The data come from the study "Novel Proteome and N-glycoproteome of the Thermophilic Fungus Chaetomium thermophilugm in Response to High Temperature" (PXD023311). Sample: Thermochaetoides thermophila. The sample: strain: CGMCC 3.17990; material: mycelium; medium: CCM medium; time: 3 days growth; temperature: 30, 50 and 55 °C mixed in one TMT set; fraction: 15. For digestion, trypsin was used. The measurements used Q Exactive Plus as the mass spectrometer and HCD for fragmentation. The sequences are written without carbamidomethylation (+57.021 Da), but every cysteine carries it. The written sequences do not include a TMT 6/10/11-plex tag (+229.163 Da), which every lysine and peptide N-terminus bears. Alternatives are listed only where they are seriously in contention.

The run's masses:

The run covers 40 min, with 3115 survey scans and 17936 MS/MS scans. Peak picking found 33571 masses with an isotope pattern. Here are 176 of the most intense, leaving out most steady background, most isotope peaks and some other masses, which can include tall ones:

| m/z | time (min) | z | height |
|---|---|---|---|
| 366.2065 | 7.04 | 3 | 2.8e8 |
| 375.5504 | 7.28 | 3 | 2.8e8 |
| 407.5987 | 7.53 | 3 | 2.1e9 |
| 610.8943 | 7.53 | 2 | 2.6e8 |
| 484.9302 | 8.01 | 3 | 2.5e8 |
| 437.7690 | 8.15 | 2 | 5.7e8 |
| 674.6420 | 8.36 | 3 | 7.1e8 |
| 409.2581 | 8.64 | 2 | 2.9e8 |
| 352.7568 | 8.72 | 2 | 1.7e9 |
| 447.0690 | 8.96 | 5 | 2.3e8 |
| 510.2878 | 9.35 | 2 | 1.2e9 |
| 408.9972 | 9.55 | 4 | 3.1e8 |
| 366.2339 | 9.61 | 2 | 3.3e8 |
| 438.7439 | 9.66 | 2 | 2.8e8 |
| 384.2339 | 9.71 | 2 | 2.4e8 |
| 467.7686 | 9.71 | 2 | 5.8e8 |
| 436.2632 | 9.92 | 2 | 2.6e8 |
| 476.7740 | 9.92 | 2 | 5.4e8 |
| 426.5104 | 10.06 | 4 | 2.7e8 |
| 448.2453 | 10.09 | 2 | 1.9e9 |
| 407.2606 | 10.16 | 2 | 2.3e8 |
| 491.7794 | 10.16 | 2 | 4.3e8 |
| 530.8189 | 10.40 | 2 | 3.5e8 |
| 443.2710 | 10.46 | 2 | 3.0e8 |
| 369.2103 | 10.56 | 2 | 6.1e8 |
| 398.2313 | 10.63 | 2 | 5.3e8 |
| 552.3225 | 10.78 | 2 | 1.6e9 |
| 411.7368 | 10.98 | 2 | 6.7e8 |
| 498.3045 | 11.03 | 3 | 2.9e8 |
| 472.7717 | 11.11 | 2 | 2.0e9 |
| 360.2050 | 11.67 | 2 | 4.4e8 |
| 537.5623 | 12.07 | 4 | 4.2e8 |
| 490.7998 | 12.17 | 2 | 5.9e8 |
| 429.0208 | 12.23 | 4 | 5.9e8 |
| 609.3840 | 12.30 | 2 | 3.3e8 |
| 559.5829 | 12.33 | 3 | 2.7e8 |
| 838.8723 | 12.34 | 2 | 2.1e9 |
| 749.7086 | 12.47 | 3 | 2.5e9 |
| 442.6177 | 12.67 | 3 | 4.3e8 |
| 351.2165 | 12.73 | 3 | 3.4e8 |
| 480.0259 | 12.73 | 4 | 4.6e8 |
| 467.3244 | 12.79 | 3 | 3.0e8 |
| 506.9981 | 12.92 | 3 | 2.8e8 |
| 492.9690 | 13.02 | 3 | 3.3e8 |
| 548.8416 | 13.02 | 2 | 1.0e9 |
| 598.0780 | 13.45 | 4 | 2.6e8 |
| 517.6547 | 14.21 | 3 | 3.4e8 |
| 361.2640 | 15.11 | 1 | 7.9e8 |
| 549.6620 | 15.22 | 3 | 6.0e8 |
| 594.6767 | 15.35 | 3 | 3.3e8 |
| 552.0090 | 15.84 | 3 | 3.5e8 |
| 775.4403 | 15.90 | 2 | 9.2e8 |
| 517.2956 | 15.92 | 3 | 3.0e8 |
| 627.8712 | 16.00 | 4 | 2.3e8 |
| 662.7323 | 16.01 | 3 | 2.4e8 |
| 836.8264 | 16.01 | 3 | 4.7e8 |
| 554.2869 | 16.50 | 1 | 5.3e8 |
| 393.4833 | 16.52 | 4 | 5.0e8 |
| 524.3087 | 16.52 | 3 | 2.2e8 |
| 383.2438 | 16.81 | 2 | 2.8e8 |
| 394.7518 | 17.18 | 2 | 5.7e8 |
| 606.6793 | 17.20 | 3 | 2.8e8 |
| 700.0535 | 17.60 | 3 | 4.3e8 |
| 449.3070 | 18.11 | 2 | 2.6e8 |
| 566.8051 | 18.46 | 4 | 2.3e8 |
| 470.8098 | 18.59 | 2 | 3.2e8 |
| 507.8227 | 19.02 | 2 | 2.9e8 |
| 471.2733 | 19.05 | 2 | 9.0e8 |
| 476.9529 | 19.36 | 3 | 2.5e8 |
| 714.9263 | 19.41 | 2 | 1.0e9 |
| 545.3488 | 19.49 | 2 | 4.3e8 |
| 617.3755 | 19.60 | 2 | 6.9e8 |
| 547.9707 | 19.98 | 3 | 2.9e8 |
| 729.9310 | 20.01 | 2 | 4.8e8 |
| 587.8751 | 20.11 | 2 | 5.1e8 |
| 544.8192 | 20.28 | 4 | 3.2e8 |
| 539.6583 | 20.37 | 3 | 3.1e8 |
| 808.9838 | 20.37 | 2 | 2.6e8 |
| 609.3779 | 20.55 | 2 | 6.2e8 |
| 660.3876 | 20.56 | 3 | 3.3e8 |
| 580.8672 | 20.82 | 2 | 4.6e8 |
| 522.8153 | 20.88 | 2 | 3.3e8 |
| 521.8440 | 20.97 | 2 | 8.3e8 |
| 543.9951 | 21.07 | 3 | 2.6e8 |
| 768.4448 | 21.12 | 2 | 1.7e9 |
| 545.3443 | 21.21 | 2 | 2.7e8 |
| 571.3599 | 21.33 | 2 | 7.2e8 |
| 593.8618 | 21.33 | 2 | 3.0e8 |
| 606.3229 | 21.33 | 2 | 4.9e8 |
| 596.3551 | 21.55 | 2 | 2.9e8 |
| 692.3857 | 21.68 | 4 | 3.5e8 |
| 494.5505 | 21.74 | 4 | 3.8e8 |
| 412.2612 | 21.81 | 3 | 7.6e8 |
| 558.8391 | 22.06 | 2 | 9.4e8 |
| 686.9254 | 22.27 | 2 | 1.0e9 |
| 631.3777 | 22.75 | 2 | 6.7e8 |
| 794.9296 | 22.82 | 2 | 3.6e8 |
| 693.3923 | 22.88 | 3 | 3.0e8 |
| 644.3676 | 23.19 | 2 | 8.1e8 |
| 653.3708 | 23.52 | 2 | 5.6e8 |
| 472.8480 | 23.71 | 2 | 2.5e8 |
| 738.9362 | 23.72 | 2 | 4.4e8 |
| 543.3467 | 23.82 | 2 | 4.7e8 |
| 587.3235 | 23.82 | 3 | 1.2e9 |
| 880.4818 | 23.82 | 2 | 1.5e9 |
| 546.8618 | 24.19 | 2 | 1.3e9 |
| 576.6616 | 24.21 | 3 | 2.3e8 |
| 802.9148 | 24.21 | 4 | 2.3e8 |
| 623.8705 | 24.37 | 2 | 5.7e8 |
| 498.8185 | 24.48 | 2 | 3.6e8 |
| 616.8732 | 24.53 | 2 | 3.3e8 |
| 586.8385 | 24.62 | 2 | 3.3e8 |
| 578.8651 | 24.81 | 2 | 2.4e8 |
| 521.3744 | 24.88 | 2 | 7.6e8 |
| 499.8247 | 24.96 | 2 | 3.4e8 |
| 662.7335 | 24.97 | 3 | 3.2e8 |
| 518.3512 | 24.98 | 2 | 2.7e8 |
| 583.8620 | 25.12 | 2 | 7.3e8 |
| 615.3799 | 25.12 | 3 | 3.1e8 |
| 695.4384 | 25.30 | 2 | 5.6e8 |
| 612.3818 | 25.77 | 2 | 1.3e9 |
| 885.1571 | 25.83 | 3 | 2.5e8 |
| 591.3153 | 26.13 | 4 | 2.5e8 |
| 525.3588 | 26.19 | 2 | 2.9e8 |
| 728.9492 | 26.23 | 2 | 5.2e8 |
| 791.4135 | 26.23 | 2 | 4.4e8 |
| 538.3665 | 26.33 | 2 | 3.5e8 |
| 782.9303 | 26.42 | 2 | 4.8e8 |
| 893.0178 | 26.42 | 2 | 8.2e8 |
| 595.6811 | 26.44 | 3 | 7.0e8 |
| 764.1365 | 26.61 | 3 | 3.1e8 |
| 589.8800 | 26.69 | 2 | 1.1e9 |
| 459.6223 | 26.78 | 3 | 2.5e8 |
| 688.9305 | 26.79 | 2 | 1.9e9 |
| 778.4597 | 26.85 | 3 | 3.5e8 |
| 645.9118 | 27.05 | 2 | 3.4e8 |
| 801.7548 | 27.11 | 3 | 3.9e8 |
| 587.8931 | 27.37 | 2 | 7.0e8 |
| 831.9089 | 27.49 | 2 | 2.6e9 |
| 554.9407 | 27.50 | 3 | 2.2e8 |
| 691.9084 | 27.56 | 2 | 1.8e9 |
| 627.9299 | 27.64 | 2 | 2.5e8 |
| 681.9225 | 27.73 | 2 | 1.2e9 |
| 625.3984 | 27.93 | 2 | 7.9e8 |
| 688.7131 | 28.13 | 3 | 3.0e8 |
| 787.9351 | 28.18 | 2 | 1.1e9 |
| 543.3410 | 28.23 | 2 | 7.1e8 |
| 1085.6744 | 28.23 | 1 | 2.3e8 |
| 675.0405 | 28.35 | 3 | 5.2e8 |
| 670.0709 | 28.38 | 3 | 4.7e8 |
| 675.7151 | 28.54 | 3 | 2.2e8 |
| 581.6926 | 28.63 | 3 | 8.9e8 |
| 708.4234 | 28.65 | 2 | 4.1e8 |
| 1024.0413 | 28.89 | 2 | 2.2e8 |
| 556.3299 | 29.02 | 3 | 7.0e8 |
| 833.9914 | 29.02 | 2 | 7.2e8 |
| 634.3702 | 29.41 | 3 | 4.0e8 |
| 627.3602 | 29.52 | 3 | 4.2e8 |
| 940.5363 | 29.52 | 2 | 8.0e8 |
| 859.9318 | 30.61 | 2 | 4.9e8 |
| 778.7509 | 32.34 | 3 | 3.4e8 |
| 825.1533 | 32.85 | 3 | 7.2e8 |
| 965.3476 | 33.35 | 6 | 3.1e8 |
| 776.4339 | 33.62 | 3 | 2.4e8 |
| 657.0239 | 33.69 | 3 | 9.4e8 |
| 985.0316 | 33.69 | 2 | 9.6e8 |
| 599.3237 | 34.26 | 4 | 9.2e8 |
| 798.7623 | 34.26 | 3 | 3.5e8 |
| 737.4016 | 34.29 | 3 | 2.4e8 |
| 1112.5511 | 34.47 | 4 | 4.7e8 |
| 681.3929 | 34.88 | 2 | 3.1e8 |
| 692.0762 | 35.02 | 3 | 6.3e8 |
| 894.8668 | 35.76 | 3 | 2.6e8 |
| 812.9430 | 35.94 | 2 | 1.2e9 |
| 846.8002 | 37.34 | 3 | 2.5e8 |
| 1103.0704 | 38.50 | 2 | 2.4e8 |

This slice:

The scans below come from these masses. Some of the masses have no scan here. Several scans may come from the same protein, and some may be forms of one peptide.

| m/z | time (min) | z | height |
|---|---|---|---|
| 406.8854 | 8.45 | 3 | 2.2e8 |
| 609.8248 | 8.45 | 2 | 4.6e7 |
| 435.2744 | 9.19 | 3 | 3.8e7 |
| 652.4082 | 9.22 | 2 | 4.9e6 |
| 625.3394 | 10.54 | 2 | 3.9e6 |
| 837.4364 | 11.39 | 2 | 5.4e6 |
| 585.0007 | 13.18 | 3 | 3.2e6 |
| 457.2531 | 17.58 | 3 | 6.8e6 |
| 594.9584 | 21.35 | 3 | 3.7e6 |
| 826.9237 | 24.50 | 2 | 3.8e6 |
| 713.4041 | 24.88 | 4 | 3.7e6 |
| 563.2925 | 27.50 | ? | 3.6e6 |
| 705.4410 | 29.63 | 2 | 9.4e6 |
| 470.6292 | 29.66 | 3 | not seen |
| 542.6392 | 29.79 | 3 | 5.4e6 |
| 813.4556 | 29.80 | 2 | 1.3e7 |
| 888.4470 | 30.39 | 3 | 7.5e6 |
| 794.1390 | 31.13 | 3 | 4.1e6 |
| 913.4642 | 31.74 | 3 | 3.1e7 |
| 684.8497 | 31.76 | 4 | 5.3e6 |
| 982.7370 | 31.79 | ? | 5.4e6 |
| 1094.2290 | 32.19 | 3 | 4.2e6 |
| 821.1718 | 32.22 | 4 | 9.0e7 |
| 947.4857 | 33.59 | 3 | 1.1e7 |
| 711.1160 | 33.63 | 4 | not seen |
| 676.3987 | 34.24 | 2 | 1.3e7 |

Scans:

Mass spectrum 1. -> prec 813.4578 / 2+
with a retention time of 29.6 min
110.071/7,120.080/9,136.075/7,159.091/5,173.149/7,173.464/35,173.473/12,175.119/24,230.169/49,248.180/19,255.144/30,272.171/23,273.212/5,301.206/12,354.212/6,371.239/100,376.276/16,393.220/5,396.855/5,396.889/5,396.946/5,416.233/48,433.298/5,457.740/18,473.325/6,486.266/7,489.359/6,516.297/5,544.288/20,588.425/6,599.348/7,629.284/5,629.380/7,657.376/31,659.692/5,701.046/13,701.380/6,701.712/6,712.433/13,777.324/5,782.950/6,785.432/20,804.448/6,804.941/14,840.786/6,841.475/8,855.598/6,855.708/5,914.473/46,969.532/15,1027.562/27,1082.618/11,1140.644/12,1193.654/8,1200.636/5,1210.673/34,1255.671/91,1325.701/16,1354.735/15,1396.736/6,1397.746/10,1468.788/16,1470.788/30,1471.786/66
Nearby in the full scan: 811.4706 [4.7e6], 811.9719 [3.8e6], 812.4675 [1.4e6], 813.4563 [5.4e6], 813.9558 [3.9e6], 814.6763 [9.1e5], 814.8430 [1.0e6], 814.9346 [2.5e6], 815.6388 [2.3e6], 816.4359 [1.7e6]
Annotation: y1 = 175.119 | y2 = 272.171 | y3 = 371.239 | y4 = 486.266 | y5 = 599.348 | y6 = 712.433 | y7 = 841.475 | y8 = 969.532 | y9 = 1082.618 | y10 = 1210.673 | y11 = 1325.701 | b1 = 301.206 | b2 = 416.233 | b3 = 544.288 | b4 = 657.376 | b5 = 785.432 | b6 = 914.473 | b7 = 1027.562 | b8 = 1140.644 | b9 = 1255.671 | b10 = 1354.735 | y2-NH3 = 255.144 | y3-NH3 = 354.212 | y10-NH3 = 1193.654 | a1 = 273.212 | a3 = 516.297 | a4 = 629.380 | precursor-H2O++ = 804.448 | precursor-NH3++ = 804.941 | tag ion = 230.169
Call: ADQIQELLDVPR (0.99)

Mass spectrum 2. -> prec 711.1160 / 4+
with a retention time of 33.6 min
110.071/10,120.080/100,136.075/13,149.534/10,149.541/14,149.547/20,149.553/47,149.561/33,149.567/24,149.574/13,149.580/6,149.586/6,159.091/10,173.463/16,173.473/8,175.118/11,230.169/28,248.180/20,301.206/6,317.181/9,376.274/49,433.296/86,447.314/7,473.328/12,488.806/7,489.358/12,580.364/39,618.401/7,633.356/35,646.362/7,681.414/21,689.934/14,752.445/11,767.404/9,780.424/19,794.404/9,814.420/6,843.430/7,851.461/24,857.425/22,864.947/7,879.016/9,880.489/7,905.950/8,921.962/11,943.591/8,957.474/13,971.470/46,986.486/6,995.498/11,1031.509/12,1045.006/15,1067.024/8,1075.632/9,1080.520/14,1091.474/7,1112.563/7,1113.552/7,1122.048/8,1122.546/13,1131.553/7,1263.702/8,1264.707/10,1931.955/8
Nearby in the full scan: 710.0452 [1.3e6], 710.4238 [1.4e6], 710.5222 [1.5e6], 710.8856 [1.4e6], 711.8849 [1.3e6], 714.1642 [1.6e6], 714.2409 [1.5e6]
Annotation: y1 = 376.274 | y2 = 433.296 | y3 = 580.364 | y4 = 681.414 | y5 = 752.445 | y14++ = 921.962 | y15++ = 995.498 | b1 = 301.206 | b4 = 633.356 | b5 = 780.424 | b6 = 851.461 | b8 = 1113.552 | b13++ = 857.425 | b14++ = 905.950 | b15++ = 971.470 | b16++ = 1045.006 | b17++ = 1080.520 | y15-H2O++ = 986.486 | b18-H2O++ = 1122.048 | immonium F = 120.080 | tag ion = 230.169 | b18-H2O++ M+1 = 1122.546
Call: AGFQFAFDTVDREPMFATFGK with an M+1 precursor (0.99)

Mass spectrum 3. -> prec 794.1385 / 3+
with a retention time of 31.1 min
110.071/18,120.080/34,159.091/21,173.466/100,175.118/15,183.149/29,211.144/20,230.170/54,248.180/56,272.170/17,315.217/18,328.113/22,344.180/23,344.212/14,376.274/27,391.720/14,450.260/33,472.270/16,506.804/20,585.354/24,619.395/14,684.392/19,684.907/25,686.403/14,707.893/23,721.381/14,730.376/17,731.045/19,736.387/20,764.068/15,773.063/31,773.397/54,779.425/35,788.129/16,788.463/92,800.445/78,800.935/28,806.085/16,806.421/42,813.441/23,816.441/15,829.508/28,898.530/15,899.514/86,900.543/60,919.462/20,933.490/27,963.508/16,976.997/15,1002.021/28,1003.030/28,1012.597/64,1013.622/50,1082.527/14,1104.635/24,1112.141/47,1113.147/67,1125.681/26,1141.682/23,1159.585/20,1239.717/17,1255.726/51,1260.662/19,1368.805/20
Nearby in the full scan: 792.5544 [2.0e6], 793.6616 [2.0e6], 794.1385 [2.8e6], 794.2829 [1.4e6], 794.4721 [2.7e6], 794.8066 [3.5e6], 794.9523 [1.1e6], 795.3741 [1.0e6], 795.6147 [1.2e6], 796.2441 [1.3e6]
Annotation: y1 = 175.118 | y2 = 272.170 | y3++ = 315.217 | y5 = 829.508 | y6 = 900.543 | y7 = 1013.622 | y8 = 1141.682 | y9 = 1255.726 | y10 = 1368.805 | y10++ = 684.907 | y14++ = 898.530 | b1 = 344.212 | b2 = 472.270 | b3 = 585.354 | b4 = 686.403 | b5 = 800.445 | b6 = 899.514 | b7 = 1012.597 | b8 = 1125.681 | b9 = 1239.717 | precursor-H2O+++ = 788.129 | precursor-NH3+++ = 788.463 | tag ion = 230.170
Call: NQLTNVLLNQLAAEKPR (0.99)

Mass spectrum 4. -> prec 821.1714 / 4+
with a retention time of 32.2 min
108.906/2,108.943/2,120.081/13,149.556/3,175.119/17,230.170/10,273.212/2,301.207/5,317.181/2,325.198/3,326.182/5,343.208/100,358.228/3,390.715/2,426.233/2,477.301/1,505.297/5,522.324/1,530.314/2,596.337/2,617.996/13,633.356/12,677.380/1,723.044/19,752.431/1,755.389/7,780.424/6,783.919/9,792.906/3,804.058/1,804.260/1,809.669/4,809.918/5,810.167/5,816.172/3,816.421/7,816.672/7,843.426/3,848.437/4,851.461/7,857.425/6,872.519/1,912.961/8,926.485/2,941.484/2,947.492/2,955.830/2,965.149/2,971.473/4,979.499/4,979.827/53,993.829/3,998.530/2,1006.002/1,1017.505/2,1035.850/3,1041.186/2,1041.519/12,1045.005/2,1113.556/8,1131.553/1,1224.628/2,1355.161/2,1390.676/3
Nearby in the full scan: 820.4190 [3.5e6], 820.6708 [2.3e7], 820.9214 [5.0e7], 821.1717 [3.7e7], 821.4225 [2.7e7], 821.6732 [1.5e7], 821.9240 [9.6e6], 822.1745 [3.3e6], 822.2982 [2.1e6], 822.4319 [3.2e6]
Annotation: y1 = 175.119 | y3 = 343.208 | y6 = 872.519 | y9++ = 596.337 | y12++ = 783.919 | y13++ = 848.437 | y14++ = 926.485 | y14+++ = 617.996 | y17+++ = 723.044 | y24+++ = 993.829 | b1 = 301.207 | b2 = 358.228 | b3 = 505.297 | b4 = 633.356 | b5 = 780.424 | b6 = 851.461 | b7 = 998.530 | b8 = 1113.556 | b12++ = 792.906 | b13++ = 857.425 | b15++ = 971.473 | b16++ = 1045.005 | b21+++ = 941.484 | b22+++ = 979.827 | b24+++ = 1035.850 | y3-H2O = 325.198 | y3-NH3 = 326.182 | a1 = 273.212 | a3 = 477.301 | a5 = 752.431 | precursor-H2O++++ = 816.172 | precursor-NH3++++ = 816.421 | int GKD = 530.314 | int FGKD = 677.380 | immonium F = 120.081 | tag ion = 230.170 | precursor-NH3++++ M+1 = 816.672
Call: AGFQFAFDTVDREPMFATFGKDPAR with an M+2 precursor (0.99)

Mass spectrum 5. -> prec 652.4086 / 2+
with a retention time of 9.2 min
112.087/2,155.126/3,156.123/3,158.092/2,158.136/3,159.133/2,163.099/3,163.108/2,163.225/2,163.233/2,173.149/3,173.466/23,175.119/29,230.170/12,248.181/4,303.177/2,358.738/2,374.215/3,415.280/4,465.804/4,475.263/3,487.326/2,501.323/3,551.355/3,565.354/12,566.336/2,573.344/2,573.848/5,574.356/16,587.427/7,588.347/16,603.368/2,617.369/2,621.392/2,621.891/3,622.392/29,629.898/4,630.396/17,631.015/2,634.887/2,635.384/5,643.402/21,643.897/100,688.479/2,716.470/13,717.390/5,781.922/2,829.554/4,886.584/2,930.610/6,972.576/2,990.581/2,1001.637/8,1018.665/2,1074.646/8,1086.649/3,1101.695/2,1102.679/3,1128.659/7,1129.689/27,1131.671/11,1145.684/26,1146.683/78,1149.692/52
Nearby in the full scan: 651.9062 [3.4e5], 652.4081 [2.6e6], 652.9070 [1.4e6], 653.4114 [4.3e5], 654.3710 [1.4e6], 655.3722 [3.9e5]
Annotation: y1 = 175.119 | y2 = 303.177 | y3 = 374.215 | y4 = 475.263 | y5 = 588.347 | y6 = 717.390 | b1 = 587.427 | b2 = 716.470 | b3 = 829.554 | b4 = 930.610 | b4++ = 465.804 | b5 = 1001.637 | b5++ = 501.323 | b6 = 1129.689 | b6++ = 565.354 | y1-NH3 = 158.092 | a2 = 688.479 | precursor-H2O++ = 643.402 | precursor-NH3++ = 643.897 | immonium R-NH3 = 112.087 | tag ion = 230.170
Call: KELTAQR (0.99)

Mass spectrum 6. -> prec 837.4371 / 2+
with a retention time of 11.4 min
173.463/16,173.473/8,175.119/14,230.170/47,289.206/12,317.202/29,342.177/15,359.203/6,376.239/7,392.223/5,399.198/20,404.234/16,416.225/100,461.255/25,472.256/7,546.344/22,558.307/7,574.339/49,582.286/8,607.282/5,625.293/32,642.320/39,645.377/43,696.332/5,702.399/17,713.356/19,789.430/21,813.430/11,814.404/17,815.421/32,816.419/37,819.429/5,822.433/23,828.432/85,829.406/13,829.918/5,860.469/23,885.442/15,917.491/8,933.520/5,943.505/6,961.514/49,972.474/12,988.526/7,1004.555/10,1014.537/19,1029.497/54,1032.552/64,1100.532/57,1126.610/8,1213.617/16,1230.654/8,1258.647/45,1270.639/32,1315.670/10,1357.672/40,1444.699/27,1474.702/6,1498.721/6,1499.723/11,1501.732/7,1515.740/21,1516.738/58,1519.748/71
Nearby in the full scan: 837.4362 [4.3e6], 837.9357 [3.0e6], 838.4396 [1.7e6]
Annotation: y1 = 175.119 | y3 = 359.203 | y4 = 416.225 | y6 = 642.320 | y7 = 713.356 | y8 = 814.404 | y9 = 885.442 | y10 = 972.474 | y11 = 1029.497 | y12 = 1100.532 | y13 = 1213.617 | y14 = 1270.639 | y15 = 1357.672 | b1 = 317.202 | b2 = 404.234 | b3 = 461.255 | b4 = 574.339 | b5 = 645.377 | b6 = 702.399 | b7 = 789.430 | b8 = 860.469 | b9 = 961.514 | b10 = 1032.552 | b12 = 1258.647 | b13 = 1315.670 | y3-NH3 = 342.177 | y4-NH3 = 399.198 | y6-NH3 = 625.293 | y7-NH3 = 696.332 | b9-H2O = 943.505 | b10-H2O = 1014.537 | a1 = 289.206 | a2 = 376.239 | a4 = 546.344 | a9 = 933.520 | a10 = 1004.555 | a12 = 1230.654 | precursor-H2O++ = 828.432 | tag ion = 230.170
Call: SSGLAGSATAPEGPSR (0.99)

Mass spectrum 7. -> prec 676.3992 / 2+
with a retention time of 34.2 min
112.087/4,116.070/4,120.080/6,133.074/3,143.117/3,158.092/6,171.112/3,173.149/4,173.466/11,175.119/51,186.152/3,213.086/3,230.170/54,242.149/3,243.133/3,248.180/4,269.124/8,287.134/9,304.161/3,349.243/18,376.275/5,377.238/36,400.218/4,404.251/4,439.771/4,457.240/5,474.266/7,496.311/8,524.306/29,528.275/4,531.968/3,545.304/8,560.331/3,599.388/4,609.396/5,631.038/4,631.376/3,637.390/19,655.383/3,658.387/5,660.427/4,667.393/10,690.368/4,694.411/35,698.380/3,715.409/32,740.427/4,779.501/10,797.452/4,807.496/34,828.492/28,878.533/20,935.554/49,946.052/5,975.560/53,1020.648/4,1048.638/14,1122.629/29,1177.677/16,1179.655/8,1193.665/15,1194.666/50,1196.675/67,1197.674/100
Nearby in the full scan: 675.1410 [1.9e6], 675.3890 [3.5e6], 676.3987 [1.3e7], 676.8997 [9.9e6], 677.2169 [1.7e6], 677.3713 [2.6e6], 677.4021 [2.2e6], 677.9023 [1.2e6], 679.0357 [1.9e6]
Annotation: y1 = 175.119 | y2 = 304.161 | y4 = 474.266 | y5 = 545.304 | y6 = 658.387 | y7 = 715.409 | y8 = 828.492 | y9 = 975.560 | b1 = 377.238 | b2 = 524.306 | b3 = 637.390 | b4 = 694.411 | b5 = 807.496 | b6 = 878.533 | b7 = 935.554 | b8 = 1048.638 | b9 = 1177.677 | y1-NH3 = 158.092 | y2-NH3 = 287.134 | y3-NH3 = 400.218 | y4-NH3 = 457.240 | y5-NH3 = 528.275 | y7-NH3 = 698.380 | a1 = 349.243 | a2 = 496.311 | a3 = 609.396 | a5 = 779.501 | a8 = 1020.648 | precursor-H2O++ = 667.393 | int LG-CO = 143.117 | int LG = 171.112 | int GLA = 242.149 | int LE = 243.133 | immonium R-NH3 = 112.087 | immonium F = 120.080 | tag ion = 230.170
Call: FFLGLAGLER (0.99)

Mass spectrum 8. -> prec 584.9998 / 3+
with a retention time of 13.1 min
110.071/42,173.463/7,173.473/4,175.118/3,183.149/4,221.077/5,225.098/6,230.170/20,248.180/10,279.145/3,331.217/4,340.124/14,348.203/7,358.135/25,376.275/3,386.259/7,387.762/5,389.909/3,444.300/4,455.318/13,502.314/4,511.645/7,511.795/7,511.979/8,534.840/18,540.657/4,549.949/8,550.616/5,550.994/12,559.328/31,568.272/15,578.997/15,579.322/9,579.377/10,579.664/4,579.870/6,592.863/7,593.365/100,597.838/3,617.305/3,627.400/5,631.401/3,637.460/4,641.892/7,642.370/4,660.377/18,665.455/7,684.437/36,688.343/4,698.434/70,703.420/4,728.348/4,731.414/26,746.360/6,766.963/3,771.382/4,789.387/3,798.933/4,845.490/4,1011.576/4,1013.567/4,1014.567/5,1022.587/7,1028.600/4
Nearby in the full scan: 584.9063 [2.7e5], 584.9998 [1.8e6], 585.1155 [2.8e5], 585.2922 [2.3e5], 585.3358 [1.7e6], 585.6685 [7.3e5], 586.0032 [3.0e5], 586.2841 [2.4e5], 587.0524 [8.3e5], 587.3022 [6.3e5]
Annotation: y2 = 221.077 | y3 = 358.135 | y5 = 568.272 | y7 = 1022.587 | y7++ = 511.795 | y9++ = 597.838 | b1 = 331.217 | b2 = 444.300 | b3 = 559.328 | b4 = 660.377 | b5 = 731.414 | b7++ = 593.365 | b8++ = 641.892 | b9++ = 698.434 | b10++ = 766.963 | y3-H2O = 340.124 | b4-H2O = 642.370 | a5 = 703.420 | precursor-H2O+++ = 578.997 | precursor-NH3+++ = 579.322 | int HS = 225.098 | int PIH = 348.203 | int PK = 455.318 | int TAPK = 627.400 | int PKPI = 665.455 | immonium H = 110.071 | tag ion = 230.170
Call: TIDTAPKPIHSD (0.99)

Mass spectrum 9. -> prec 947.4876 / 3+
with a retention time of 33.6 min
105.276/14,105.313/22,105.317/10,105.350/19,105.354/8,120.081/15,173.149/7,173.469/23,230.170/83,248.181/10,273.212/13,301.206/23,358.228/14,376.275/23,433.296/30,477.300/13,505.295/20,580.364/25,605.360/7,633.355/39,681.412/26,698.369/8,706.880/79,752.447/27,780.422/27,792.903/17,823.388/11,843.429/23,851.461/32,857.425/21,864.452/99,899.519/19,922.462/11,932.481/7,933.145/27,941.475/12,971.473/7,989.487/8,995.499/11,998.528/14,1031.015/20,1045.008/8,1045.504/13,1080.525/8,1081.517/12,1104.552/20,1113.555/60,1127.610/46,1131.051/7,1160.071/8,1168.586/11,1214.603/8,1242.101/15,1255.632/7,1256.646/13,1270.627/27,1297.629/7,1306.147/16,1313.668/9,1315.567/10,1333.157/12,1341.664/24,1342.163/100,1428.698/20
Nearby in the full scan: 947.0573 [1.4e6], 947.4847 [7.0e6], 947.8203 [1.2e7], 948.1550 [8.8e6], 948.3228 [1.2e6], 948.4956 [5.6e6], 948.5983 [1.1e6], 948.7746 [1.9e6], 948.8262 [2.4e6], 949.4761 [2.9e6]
Annotation: y1 = 376.275 | y2 = 433.296 | y3 = 580.364 | y4 = 681.412 | y5 = 752.447 | y6 = 899.519 | y8 = 1127.610 | y9 = 1256.646 | y10++ = 706.880 | y13++ = 864.452 | y15++ = 995.499 | y16++ = 1031.015 | y17++ = 1104.552 | y18++ = 1168.586 | y20++ = 1270.627 | b1 = 301.206 | b2 = 358.228 | b3 = 505.295 | b4 = 633.355 | b5 = 780.422 | b6 = 851.461 | b7 = 998.528 | b8 = 1113.555 | b9 = 1214.603 | b10 = 1313.668 | b11 = 1428.698 | b12++ = 792.903 | b13++ = 857.425 | b15++ = 971.473 | b16++ = 1045.008 | b17++ = 1080.525 | b18++ = 1131.051 | y10-NH3++ = 698.369 | y18-NH3++ = 1160.071 | a1 = 273.212 | a3 = 477.300 | a4 = 605.360 | precursor-H2O+++ = 941.475 | immonium F = 120.081 | tag ion = 230.170 | b16++ M+1 = 1045.504
Call: AGFQFAFDTVDREPMFATFGK (0.99)

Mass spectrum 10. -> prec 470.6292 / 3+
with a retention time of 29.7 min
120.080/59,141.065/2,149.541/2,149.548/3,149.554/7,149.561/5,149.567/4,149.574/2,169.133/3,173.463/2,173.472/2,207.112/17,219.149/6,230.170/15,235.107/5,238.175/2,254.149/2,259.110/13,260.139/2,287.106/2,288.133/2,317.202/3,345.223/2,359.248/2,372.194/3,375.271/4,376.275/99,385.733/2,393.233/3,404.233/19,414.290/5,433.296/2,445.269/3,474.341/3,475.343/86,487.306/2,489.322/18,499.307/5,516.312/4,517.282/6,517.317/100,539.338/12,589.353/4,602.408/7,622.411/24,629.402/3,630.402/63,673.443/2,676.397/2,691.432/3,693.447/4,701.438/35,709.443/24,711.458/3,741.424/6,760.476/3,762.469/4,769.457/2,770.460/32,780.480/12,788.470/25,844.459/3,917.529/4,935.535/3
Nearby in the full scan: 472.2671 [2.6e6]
Annotation: y1 = 376.275 | y2 = 475.343 | y2++ = 238.175 | y3 = 622.411 | y4 = 709.443 | y5 = 780.480 | b1 = 317.202 | b2 = 404.233 | b3 = 517.317 | b4 = 630.402 | b5 = 701.438 | b6 = 788.470 | b7 = 935.535 | y1-NH3 = 359.248 | y4-H2O = 691.432 | y5-H2O = 762.469 | b3-H2O = 499.307 | b6-H2O = 770.460 | b7-H2O = 917.529 | a3 = 489.322 | a4 = 602.408 | a5 = 673.443 | a6 = 760.476 | int SF-CO = 207.112 | int SF = 235.107 | immonium F = 120.080 | tag ion = 230.170
Call: SSLIASFVK (0.99)

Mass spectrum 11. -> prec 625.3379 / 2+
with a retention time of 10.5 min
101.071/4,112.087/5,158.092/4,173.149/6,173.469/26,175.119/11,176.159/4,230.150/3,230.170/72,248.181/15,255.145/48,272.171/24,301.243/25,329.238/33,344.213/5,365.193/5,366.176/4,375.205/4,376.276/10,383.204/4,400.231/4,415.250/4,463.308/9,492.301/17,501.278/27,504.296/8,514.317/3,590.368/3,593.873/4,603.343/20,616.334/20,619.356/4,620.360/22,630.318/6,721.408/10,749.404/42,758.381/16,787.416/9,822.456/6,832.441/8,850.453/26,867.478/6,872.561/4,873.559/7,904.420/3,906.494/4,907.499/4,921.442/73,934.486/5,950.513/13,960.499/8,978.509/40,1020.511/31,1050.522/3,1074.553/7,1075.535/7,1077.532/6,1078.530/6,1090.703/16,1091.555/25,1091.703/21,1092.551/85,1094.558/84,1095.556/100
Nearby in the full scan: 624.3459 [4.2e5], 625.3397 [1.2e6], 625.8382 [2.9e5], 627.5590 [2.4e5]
Annotation: y1 = 175.119 | y2 = 272.171 | y3 = 400.231 | y4 = 501.278 | y5 = 630.318 | y6 = 758.381 | y7 = 921.442 | b1 = 329.238 | b2 = 492.301 | b3 = 620.360 | b4 = 749.404 | b5 = 850.453 | b6 = 978.509 | y1-NH3 = 158.092 | y2-NH3 = 255.145 | y3-NH3 = 383.204 | y7-NH3 = 904.420 | b5-H2O = 832.441 | b6-H2O = 960.499 | a1 = 301.243 | a4 = 721.408 | a5 = 822.456 | a6 = 950.513 | precursor-H2O++ = 616.334 | immonium Q = 101.071 | immonium R-NH3 = 112.087 | tag ion = 230.170
Call: VYQETQPR (0.99)

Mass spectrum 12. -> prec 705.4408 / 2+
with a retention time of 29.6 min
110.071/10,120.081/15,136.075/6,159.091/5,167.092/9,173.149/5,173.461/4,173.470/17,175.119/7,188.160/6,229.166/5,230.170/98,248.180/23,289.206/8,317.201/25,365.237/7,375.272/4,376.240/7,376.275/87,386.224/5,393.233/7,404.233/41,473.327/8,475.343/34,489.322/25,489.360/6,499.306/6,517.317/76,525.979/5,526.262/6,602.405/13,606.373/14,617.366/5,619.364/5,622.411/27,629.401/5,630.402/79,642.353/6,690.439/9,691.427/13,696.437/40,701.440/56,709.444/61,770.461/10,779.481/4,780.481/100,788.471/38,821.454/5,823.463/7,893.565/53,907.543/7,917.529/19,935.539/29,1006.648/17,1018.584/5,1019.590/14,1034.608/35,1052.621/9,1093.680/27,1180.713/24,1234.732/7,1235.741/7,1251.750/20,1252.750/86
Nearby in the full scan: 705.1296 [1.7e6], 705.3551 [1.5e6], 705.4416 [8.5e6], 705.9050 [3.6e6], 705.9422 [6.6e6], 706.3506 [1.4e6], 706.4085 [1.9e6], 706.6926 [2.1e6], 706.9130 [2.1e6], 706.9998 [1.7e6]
Same neutral mass as scan 10, in a different charge state and at about the same time. Recurring here: that scan's b5, b6, b7, y1, y2, y3, y4 and y5.
Annotation: y1 = 376.275 | y2 = 475.343 | y3 = 622.411 | y4 = 709.444 | y5 = 780.481 | y6 = 893.565 | y7 = 1006.648 | y8 = 1093.680 | b1 = 317.201 | b2 = 404.233 | b3 = 517.317 | b4 = 630.402 | b5 = 701.440 | b6 = 788.471 | b7 = 935.539 | b8 = 1034.608 | y4-H2O = 691.427 | b2-H2O = 386.224 | b3-H2O = 499.306 | b6-H2O = 770.461 | b7-H2O = 917.529 | a1 = 289.206 | a2 = 376.240 | a3 = 489.322 | a4 = 602.405 | a7 = 907.543 | precursor-H2O++ = 696.437 | immonium F = 120.081 | tag ion = 230.170
Call: SSLIASFVK (0.99)

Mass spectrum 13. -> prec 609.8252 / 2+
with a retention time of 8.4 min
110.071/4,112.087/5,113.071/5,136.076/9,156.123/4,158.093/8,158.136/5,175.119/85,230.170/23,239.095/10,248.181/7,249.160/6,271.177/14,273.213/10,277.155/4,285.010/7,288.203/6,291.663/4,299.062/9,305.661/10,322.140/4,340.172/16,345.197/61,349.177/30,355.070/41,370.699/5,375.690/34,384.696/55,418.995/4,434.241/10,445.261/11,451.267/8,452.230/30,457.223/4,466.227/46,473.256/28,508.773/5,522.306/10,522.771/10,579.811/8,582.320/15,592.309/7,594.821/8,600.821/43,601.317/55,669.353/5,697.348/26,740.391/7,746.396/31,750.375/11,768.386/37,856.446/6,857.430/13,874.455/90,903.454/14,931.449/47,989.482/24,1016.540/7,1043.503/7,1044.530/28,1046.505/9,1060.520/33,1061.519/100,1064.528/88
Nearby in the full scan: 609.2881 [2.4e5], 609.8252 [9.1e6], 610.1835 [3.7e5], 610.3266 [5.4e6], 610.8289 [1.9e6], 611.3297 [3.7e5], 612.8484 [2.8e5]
Annotation: y1 = 175.119 | y2 = 288.203 | y3 = 451.267 | y4 = 522.306 | y6 = 746.396 | y7 = 874.455 | b1 = 345.197 | b2 = 473.256 | b4 = 697.348 | b4++ = 349.177 | b5 = 768.386 | b5++ = 384.696 | b6 = 931.449 | b6++ = 466.227 | b7 = 1044.530 | b7++ = 522.771 | y1-NH3 = 158.093 | y2-NH3 = 271.177 | y3-NH3 = 434.241 | y7-H2O = 856.446 | y7-NH3 = 857.430 | b3-H2O = 592.309 | b4-H2O++ = 340.172 | b5-H2O = 750.375 | b5-H2O++ = 375.690 | b6-H2O++ = 457.223 | a2 = 445.261 | a3 = 582.320 | a4 = 669.353 | a5 = 740.391 | a6 = 903.454 | a7 = 1016.540 | precursor-H2O++ = 600.821 | precursor-NH3++ = 601.317 | int YL-CO = 249.160 | int YL = 277.155 | int SAY = 322.140 | immonium H = 110.071 | immonium R-NH3 = 112.087 | immonium Y = 136.076 | tag ion = 230.170
Call: DQHSAYLR (0.99)

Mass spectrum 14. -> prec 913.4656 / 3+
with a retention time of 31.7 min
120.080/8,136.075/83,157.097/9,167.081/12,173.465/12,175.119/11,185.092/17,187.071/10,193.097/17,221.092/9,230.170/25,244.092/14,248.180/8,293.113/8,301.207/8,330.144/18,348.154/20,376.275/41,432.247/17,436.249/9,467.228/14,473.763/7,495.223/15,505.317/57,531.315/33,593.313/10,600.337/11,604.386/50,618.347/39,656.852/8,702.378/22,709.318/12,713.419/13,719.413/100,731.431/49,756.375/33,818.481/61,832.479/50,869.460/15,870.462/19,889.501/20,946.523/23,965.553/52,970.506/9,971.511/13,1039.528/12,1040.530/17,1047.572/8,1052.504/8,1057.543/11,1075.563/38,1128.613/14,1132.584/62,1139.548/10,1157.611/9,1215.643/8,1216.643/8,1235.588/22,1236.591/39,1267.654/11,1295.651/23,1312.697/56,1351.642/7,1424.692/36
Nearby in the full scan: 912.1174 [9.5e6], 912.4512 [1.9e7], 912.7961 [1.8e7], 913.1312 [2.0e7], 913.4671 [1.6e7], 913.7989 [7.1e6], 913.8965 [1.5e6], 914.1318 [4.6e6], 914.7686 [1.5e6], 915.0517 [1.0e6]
Annotation: y1 = 376.275 | y2 = 505.317 | y3 = 604.386 | y4 = 719.413 | y5 = 818.481 | y6 = 965.553 | y7 = 1128.613 | y8 = 1215.643 | y9 = 1312.697 | y9++ = 656.852 | b1 = 301.207 | b2 = 432.247 | b3 = 531.315 | b4 = 618.347 | b5 = 731.431 | b6 = 832.479 | b7 = 889.501 | b8 = 946.523 | b9 = 1075.563 | b10 = 1132.584 | b11 = 1295.651 | b12 = 1424.692 | b4-H2O = 600.337 | b5-H2O = 713.419 | b9-H2O = 1057.543 | a9 = 1047.572 | a11 = 1267.654 | int PS-CO = 157.097 | int PS-H2O = 167.081 | int PS = 185.092 | int GE = 187.071 | int GY-CO = 193.097 | int GY = 221.092 | int GGE = 244.092 | int YE = 293.113 | int PSY-H2O = 330.144 | int PSY = 348.154 | int PSYF = 495.223 | int PSYFVD = 709.318 | immonium F = 120.080 | immonium Y = 136.075 | tag ion = 230.170 | y8 M+1 = 1216.643
Call: AMVSLTGGEGYEPSYFVDVEK with an M+2 precursor (0.99)

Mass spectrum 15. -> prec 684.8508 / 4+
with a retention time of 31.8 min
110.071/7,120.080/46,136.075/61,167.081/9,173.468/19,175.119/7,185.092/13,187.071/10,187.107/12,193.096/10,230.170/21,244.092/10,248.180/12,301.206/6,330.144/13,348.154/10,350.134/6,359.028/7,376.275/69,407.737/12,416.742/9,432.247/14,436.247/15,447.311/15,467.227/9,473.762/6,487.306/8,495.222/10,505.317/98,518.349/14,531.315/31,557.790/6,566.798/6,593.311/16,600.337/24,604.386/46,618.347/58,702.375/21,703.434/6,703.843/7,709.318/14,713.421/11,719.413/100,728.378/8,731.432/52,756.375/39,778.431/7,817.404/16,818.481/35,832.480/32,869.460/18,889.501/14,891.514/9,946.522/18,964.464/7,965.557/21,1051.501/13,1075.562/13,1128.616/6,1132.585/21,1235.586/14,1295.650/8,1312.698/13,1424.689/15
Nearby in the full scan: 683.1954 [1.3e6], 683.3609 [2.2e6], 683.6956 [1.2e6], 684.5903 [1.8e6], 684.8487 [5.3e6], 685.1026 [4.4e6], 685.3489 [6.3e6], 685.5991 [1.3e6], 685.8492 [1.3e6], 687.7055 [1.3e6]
Annotation: y1 = 376.275 | y2 = 505.317 | y3 = 604.386 | y4 = 719.413 | y5 = 818.481 | y6 = 965.557 | y7 = 1128.616 | y9 = 1312.698 | b1 = 301.206 | b2 = 432.247 | b3 = 531.315 | b4 = 618.347 | b5 = 731.432 | b6 = 832.480 | b7 = 889.501 | b8 = 946.522 | b9 = 1075.562 | b10 = 1132.585 | b11 = 1295.650 | b12 = 1424.689 | y2-H2O = 487.306 | y17-NH3++ = 1051.501 | b4-H2O = 600.337 | b5-H2O = 713.421 | a5 = 703.434 | int PS-H2O = 167.081 | int PS = 185.092 | int GE = 187.071 | int VS = 187.107 | int GGE = 244.092 | int PSY-H2O = 330.144 | int PSY = 348.154 | int EGY = 350.134 | int PSYF = 495.222 | int PSYFVD = 709.318 | immonium F = 120.080 | immonium Y = 136.075 | tag ion = 230.170
Call: AMVSLTGGEGYEPSYFVDVEK (0.99)

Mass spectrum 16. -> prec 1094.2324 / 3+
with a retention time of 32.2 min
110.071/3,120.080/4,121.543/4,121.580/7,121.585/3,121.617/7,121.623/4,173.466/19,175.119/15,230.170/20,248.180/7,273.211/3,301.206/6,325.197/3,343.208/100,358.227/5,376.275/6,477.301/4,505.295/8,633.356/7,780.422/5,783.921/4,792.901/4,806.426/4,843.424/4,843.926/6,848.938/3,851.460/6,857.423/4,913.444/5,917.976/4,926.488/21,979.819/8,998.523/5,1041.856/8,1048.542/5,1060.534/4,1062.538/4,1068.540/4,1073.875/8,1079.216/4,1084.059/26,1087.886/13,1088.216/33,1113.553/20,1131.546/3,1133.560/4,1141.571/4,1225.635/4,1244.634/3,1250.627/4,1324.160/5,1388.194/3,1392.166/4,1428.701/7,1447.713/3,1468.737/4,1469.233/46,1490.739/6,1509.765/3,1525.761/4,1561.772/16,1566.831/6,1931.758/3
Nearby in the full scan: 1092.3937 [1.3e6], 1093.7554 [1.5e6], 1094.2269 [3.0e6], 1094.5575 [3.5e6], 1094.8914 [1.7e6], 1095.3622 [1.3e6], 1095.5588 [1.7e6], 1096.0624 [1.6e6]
Annotation: y1 = 175.119 | y3 = 343.208 | y12 = 1566.831 | y12++ = 783.921 | y14++ = 926.488 | y17++ = 1084.059 | y18++ = 1141.571 | y20++ = 1250.627 | y21++ = 1324.160 | y22++ = 1388.194 | b1 = 301.206 | b2 = 358.227 | b3 = 505.295 | b4 = 633.356 | b5 = 780.422 | b6 = 851.460 | b7 = 998.523 | b8 = 1113.553 | b11 = 1428.701 | b12++ = 792.901 | b13++ = 857.423 | b22++ = 1469.233 | y3-H2O = 325.197 | y14-NH3++ = 917.976 | a1 = 273.211 | a3 = 477.301 | precursor-H2O+++ = 1087.886 | precursor-NH3+++ = 1088.216 | immonium F = 120.080 | tag ion = 230.170
Call: AGFQFAFDTVDREPMFATFGKDPAR with an M+1 precursor (0.99)

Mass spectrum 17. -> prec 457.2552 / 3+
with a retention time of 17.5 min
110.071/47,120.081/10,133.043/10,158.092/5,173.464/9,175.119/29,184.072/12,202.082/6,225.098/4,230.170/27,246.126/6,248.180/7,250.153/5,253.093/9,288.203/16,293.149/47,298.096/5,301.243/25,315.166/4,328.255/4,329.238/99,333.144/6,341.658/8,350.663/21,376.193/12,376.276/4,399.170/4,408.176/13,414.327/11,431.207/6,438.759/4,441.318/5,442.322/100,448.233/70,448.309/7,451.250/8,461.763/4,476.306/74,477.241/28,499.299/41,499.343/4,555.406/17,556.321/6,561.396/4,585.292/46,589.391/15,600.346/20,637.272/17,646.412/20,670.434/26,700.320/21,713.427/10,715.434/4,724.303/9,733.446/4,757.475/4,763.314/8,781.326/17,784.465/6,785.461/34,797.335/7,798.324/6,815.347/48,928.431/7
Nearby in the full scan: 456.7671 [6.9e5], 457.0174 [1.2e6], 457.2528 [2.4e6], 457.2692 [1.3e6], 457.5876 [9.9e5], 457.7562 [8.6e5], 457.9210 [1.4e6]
Annotation: y1 = 175.119 | y2 = 288.203 | y3 = 448.233 | y4 = 585.292 | y4++ = 293.149 | y5 = 700.320 | y5++ = 350.663 | y6 = 815.347 | y6++ = 408.176 | y7 = 928.431 | b1 = 329.238 | b2 = 442.322 | b3 = 555.406 | b4 = 670.434 | b5 = 785.461 | b6++ = 461.763 | y1-NH3 = 158.092 | y3-NH3 = 431.207 | y5-H2O++ = 341.658 | y6-H2O = 797.335 | y6-NH3 = 798.324 | y6-H2O++ = 399.170 | a1 = 301.243 | a2 = 414.327 | precursor-H2O+++ = 451.250 | int DH-CO = 225.098 | int DH = 253.093 | int HC = 298.096 | immonium H = 110.071 | immonium C(cam) = 133.043 | tag ion = 230.170
Call: VLIN[Deamidated]DHCLR (0.99)

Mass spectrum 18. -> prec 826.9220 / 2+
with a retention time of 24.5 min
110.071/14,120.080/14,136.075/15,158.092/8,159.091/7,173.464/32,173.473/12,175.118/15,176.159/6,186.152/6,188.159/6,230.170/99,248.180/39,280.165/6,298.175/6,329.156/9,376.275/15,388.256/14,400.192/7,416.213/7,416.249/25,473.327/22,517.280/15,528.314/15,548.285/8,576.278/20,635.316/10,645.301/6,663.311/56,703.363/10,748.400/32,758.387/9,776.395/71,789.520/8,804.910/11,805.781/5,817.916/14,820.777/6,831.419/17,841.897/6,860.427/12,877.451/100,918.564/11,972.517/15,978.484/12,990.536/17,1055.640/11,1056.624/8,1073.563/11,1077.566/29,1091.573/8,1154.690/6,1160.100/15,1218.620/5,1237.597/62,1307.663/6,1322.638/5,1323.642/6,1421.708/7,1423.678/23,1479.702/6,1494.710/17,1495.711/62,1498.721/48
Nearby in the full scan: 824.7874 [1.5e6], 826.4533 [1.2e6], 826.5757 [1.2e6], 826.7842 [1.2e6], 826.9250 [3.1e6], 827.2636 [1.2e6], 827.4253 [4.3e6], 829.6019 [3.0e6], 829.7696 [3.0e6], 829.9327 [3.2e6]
Annotation: y1 = 175.118 | y9 = 877.451 | y10 = 990.536 | y11 = 1077.566 | y12 = 1237.597 | b1 = 416.249 | b2 = 576.278 | b3 = 663.311 | b4 = 776.395 | b6 = 972.517 | b7 = 1073.563 | b9 = 1307.663 | b11 = 1421.708 | y1-NH3 = 158.092 | y4-NH3 = 329.156 | y5-NH3 = 400.192 | y9-NH3 = 860.427 | b3-H2O = 645.301 | b4-H2O = 758.387 | b8-H2O = 1218.620 | a1 = 388.256 | a2 = 548.285 | a3 = 635.316 | a4 = 748.400 | precursor-H2O++ = 817.916 | int SIP-H2O = 280.165 | int SIP = 298.175 | immonium Y = 136.075 | immonium W = 159.091 | tag ion = 230.170
Call: WCSIPVTYAGGGR (0.99)

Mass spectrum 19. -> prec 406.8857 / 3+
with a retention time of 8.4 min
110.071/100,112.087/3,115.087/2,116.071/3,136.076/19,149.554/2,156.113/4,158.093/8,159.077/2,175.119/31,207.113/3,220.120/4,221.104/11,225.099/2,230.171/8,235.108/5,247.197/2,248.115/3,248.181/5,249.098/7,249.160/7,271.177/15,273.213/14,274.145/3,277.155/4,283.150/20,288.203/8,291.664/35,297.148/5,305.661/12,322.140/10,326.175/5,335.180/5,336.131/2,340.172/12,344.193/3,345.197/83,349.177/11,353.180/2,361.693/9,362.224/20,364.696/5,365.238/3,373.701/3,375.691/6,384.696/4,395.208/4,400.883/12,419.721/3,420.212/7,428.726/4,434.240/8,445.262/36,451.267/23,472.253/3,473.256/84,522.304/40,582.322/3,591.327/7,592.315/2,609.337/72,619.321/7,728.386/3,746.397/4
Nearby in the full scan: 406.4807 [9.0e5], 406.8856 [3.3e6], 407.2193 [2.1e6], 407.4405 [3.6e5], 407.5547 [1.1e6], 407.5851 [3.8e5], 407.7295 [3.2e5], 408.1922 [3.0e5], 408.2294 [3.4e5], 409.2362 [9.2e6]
Same neutral mass as scan 13, at another charge and at about the same time. Recurring here: scan 13's b2, b4++, b5++, y1, y2, y3, y4 and y6.
Annotation: y1 = 175.119 | y2 = 288.203 | y3 = 451.267 | y4 = 522.304 | y5 = 609.337 | y6 = 746.397 | y6++ = 373.701 | b1 = 345.197 | b2 = 473.256 | b3++ = 305.661 | b4++ = 349.177 | b5++ = 384.696 | y1-NH3 = 158.093 | y2-NH3 = 271.177 | y3-NH3 = 434.240 | y5-H2O = 591.327 | y6-H2O = 728.386 | y6-H2O++ = 364.696 | y7-H2O++ = 428.726 | b3-NH3++ = 297.148 | b4-H2O++ = 340.172 | b5-H2O++ = 375.691 | a2 = 445.262 | a3 = 582.322 | precursor-H2O+++ = 400.883 | int SA = 159.077 | int AY-CO = 207.113 | int HS = 225.099 | int AY = 235.108 | int YL-CO = 249.160 | int YL = 277.155 | int SAY = 322.140 | immonium H = 110.071 | immonium R-NH3 = 112.087 | immonium Y = 136.076 | tag ion = 230.171
Call: DQHSAYLR (0.99)

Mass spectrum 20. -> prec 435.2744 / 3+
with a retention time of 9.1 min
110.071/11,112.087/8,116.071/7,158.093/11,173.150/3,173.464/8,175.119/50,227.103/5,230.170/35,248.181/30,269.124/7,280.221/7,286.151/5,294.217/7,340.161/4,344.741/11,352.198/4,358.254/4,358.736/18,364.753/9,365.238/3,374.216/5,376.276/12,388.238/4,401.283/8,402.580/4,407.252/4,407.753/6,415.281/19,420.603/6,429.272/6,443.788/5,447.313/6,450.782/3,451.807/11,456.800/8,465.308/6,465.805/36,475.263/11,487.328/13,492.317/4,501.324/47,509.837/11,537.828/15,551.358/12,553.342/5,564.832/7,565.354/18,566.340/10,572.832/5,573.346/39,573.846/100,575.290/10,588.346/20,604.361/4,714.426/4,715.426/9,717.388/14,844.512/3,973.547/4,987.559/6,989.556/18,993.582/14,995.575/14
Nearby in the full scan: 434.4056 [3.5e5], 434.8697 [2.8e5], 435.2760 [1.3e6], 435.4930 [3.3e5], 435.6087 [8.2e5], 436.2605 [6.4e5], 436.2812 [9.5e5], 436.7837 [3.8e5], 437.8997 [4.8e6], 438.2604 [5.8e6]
The same neutral mass as scan 5, in a different charge state and at about the same time. Recurring here: scan 5's b4++, b5++, b6++, y1, y3, y4, y5 and y6.
Annotation: y1 = 175.119 | y3 = 374.216 | y4 = 475.263 | y5 = 588.346 | y6 = 717.388 | b1++ = 294.217 | b2++ = 358.736 | b3++ = 415.281 | b4++ = 465.805 | b5++ = 501.324 | b6++ = 565.354 | y1-NH3 = 158.093 | y2-NH3 = 286.151 | b4-H2O++ = 456.800 | b5-H2O++ = 492.317 | precursor-H2O+++ = 429.272 | immonium R-NH3 = 112.087 | tag ion = 230.170
Call: KELTAQR (0.99)

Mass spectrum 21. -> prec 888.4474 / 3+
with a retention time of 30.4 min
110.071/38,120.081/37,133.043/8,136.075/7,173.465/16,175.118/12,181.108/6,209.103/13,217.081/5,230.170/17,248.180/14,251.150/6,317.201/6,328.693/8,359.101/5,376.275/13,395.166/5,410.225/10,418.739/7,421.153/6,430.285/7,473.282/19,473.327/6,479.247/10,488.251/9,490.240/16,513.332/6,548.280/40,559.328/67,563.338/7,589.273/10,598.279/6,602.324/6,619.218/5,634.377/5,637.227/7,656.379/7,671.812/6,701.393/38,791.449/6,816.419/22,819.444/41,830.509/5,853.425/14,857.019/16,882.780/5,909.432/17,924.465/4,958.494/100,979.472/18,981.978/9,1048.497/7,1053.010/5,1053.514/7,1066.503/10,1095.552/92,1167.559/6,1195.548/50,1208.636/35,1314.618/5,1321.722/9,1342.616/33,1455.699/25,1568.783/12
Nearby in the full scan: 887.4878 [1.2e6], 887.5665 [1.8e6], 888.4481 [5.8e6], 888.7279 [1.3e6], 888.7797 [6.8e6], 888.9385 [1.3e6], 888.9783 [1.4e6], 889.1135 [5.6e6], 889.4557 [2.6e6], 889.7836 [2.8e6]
Annotation: y1 = 175.118 | y4 = 473.282 | y5 = 602.324 | y6 = 701.393 | y7 = 816.419 | y9 = 958.494 | y10 = 1095.552 | y10++ = 548.280 | y11 = 1208.636 | y12 = 1321.722 | y18++ = 1053.010 | b1 = 317.201 | b2 = 430.285 | b3 = 559.328 | b4 = 656.379 | b5 = 819.444 | b6 = 979.472 | b7 = 1066.503 | b8 = 1195.548 | b9 = 1342.616 | b10 = 1455.699 | b11 = 1568.783 | b12++ = 853.425 | b14++ = 924.465 | b15++ = 981.978 | b7-H2O = 1048.497 | a5 = 791.449 | a8 = 1167.559 | a9 = 1314.618 | precursor-NH3+++ = 882.780 | int HA-CO = 181.108 | int HA = 209.103 | int SE = 217.081 | int IH = 251.150 | int HAAD = 395.166 | int PYC = 421.153 | int PYCSE = 637.227 | immonium H = 110.071 | immonium F = 120.081 | immonium C(cam) = 133.043 | immonium Y = 136.075 | tag ion = 230.170 | y18++ M+1 = 1053.514
Call: SLEPYCSEFLIHAADVEGLQR (0.99)

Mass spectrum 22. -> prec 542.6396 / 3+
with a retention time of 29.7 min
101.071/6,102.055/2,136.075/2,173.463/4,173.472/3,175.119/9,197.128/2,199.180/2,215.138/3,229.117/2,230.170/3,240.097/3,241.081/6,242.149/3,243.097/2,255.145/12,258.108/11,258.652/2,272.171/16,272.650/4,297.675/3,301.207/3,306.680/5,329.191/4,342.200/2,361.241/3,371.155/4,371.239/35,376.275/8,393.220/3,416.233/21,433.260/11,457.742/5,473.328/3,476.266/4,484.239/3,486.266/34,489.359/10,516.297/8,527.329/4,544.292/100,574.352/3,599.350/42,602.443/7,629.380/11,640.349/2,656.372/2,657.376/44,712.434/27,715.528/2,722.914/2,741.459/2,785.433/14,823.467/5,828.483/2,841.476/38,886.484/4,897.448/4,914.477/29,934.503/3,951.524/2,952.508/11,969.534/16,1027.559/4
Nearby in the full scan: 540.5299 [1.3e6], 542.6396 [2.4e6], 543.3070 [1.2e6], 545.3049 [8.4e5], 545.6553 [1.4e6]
The same neutral mass as scan 1, in a different charge state and at about the same time. Recurring here: scan 1's y1, y2, y3, y4, y5, y6, y7 and y8.
Annotation: y1 = 175.119 | y2 = 272.171 | y3 = 371.239 | y4 = 486.266 | y5 = 599.350 | y6 = 712.434 | y7 = 841.476 | y8 = 969.534 | b1 = 301.207 | b2 = 416.233 | b3 = 544.292 | b4 = 657.376 | b5 = 785.433 | b6 = 914.477 | b7 = 1027.559 | y2-NH3 = 255.145 | y7-H2O = 823.467 | y8-H2O = 951.524 | y8-NH3 = 952.508 | y8-H2O++ = 476.266 | b4-NH3 = 640.349 | b6-NH3 = 897.448 | a3 = 516.297 | a4 = 629.380 | a6 = 886.484 | int VP = 197.128 | int LD = 229.117 | int QE-H2O = 240.097 | int QI = 242.149 | int QE = 258.108 | int LLD = 342.200 | immonium Q = 101.071 | immonium E = 102.055 | tag ion = 230.170
Call: ADQIQELLDVPR (0.99)

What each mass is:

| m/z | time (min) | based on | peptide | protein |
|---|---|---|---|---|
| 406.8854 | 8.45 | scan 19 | DQHSAYLR | Putative GTP binding protein (G0RZ49) |
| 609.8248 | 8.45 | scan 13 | DQHSAYLR | Putative GTP binding protein (G0RZ49) |
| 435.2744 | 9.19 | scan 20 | KELTAQR | Putative GTP binding protein (G0RZ49) |
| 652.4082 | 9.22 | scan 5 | KELTAQR | Putative GTP binding protein (G0RZ49) |
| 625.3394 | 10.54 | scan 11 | VYQETQPR | THO complex subunit 2 (G0S891) |
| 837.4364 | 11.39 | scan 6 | SSGLAGSATAPEGPSR | THO complex subunit 2 (G0S891) |
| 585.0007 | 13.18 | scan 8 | TIDTAPKPIHSD | O-methyltransferase C-terminal domain-containing protein (G0S1L6) |
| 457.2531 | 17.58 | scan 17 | VLIN[Deamidated]DHCLR | O-methyltransferase C-terminal domain-containing protein (G0S1L6) |
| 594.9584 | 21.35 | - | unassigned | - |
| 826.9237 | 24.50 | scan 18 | WCSIPVTYAGGGR | 1-(5-phosphoribosyl)-5-[(5-phosphoribosylamino)methylideneamino] imidazole-4-carboxamide isomerase (G0S5F2) |
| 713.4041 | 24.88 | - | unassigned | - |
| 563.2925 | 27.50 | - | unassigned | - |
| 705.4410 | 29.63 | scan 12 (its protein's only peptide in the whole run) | SSLIASFVK | Mitochondrial Rho GTPase (G0S8Z5) (rests on one peptide) |
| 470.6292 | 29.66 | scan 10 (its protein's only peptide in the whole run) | SSLIASFVK | Mitochondrial Rho GTPase (G0S8Z5) (rests on one peptide) |
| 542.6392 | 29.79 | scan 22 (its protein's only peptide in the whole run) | ADQIQELLDVPR | Uncharacterized protein (G0SFD9) (rests on one peptide) |
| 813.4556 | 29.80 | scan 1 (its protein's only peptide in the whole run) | ADQIQELLDVPR | Uncharacterized protein (G0SFD9) (rests on one peptide) |
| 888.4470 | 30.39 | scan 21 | SLEPYCSEFLIHAADVEGLQR | 1-(5-phosphoribosyl)-5-[(5-phosphoribosylamino)methylideneamino] imidazole-4-carboxamide isomerase (G0S5F2) |
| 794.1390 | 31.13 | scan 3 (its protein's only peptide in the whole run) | NQLTNVLLNQLAAEKPR | Glutathione S-transferase-like protein (G0SHG9) (rests on one peptide) |
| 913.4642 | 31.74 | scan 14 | AMVSLTGGEGYEPSYFVDVEK with an M+2 precursor | O-methyltransferase C-terminal domain-containing protein (G0S1L6) |
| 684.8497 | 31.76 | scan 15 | AMVSLTGGEGYEPSYFVDVEK | O-methyltransferase C-terminal domain-containing protein (G0S1L6) |
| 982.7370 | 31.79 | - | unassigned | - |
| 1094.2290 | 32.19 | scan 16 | AGFQFAFDTVDREPMFATFGKDPAR with an M+1 precursor | O-methyltransferase C-terminal domain-containing protein (G0S1L6) |
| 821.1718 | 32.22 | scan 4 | AGFQFAFDTVDREPMFATFGKDPAR with an M+2 precursor | O-methyltransferase C-terminal domain-containing protein (G0S1L6) |
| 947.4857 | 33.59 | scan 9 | AGFQFAFDTVDREPMFATFGK | O-methyltransferase C-terminal domain-containing protein (G0S1L6) |
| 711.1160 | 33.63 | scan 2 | AGFQFAFDTVDREPMFATFGK with an M+1 precursor | O-methyltransferase C-terminal domain-containing protein (G0S1L6) |
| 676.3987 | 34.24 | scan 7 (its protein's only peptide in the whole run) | FFLGLAGLER | Dihydroxyacetone kinase-like protein (G0SFA4) (rests on one peptide) |

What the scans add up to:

- Scans 2, 4, 8, 9, 14, 15, 16 and 17: 5 peptides of O-methyltransferase C-terminal domain-containing protein (CTHT_0014040, G0S1L6, Chaetomium thermophilum). These scans cover residues 272-296, 303-323, 369-380 and 437-445 of its 523 residues.
- Scans 5, 13, 19 and 20: 2 peptides of Putative GTP binding protein (CTHT_0001700, G0RZ49, Chaetomium thermophilum). These scans cover residues 121-135 of its 343 residues.
- Scans 6 and 11: 2 peptides of THO complex subunit 2 (CTHT_0037990, G0S891, Chaetomium thermophilum). These scans cover residues 661-668 and 2384-2399 of its 2651 residues.
- Scans 18 and 21: 2 peptides of 1-(5-phosphoribosyl)-5-[(5-phosphoribosylamino)methylideneamino] imidazole-4-carboxamide isomerase (CTHT_0024590, G0S5F2, Chaetomium thermophilum). These scans cover residues 172-192 and 205-217 of its 270 residues.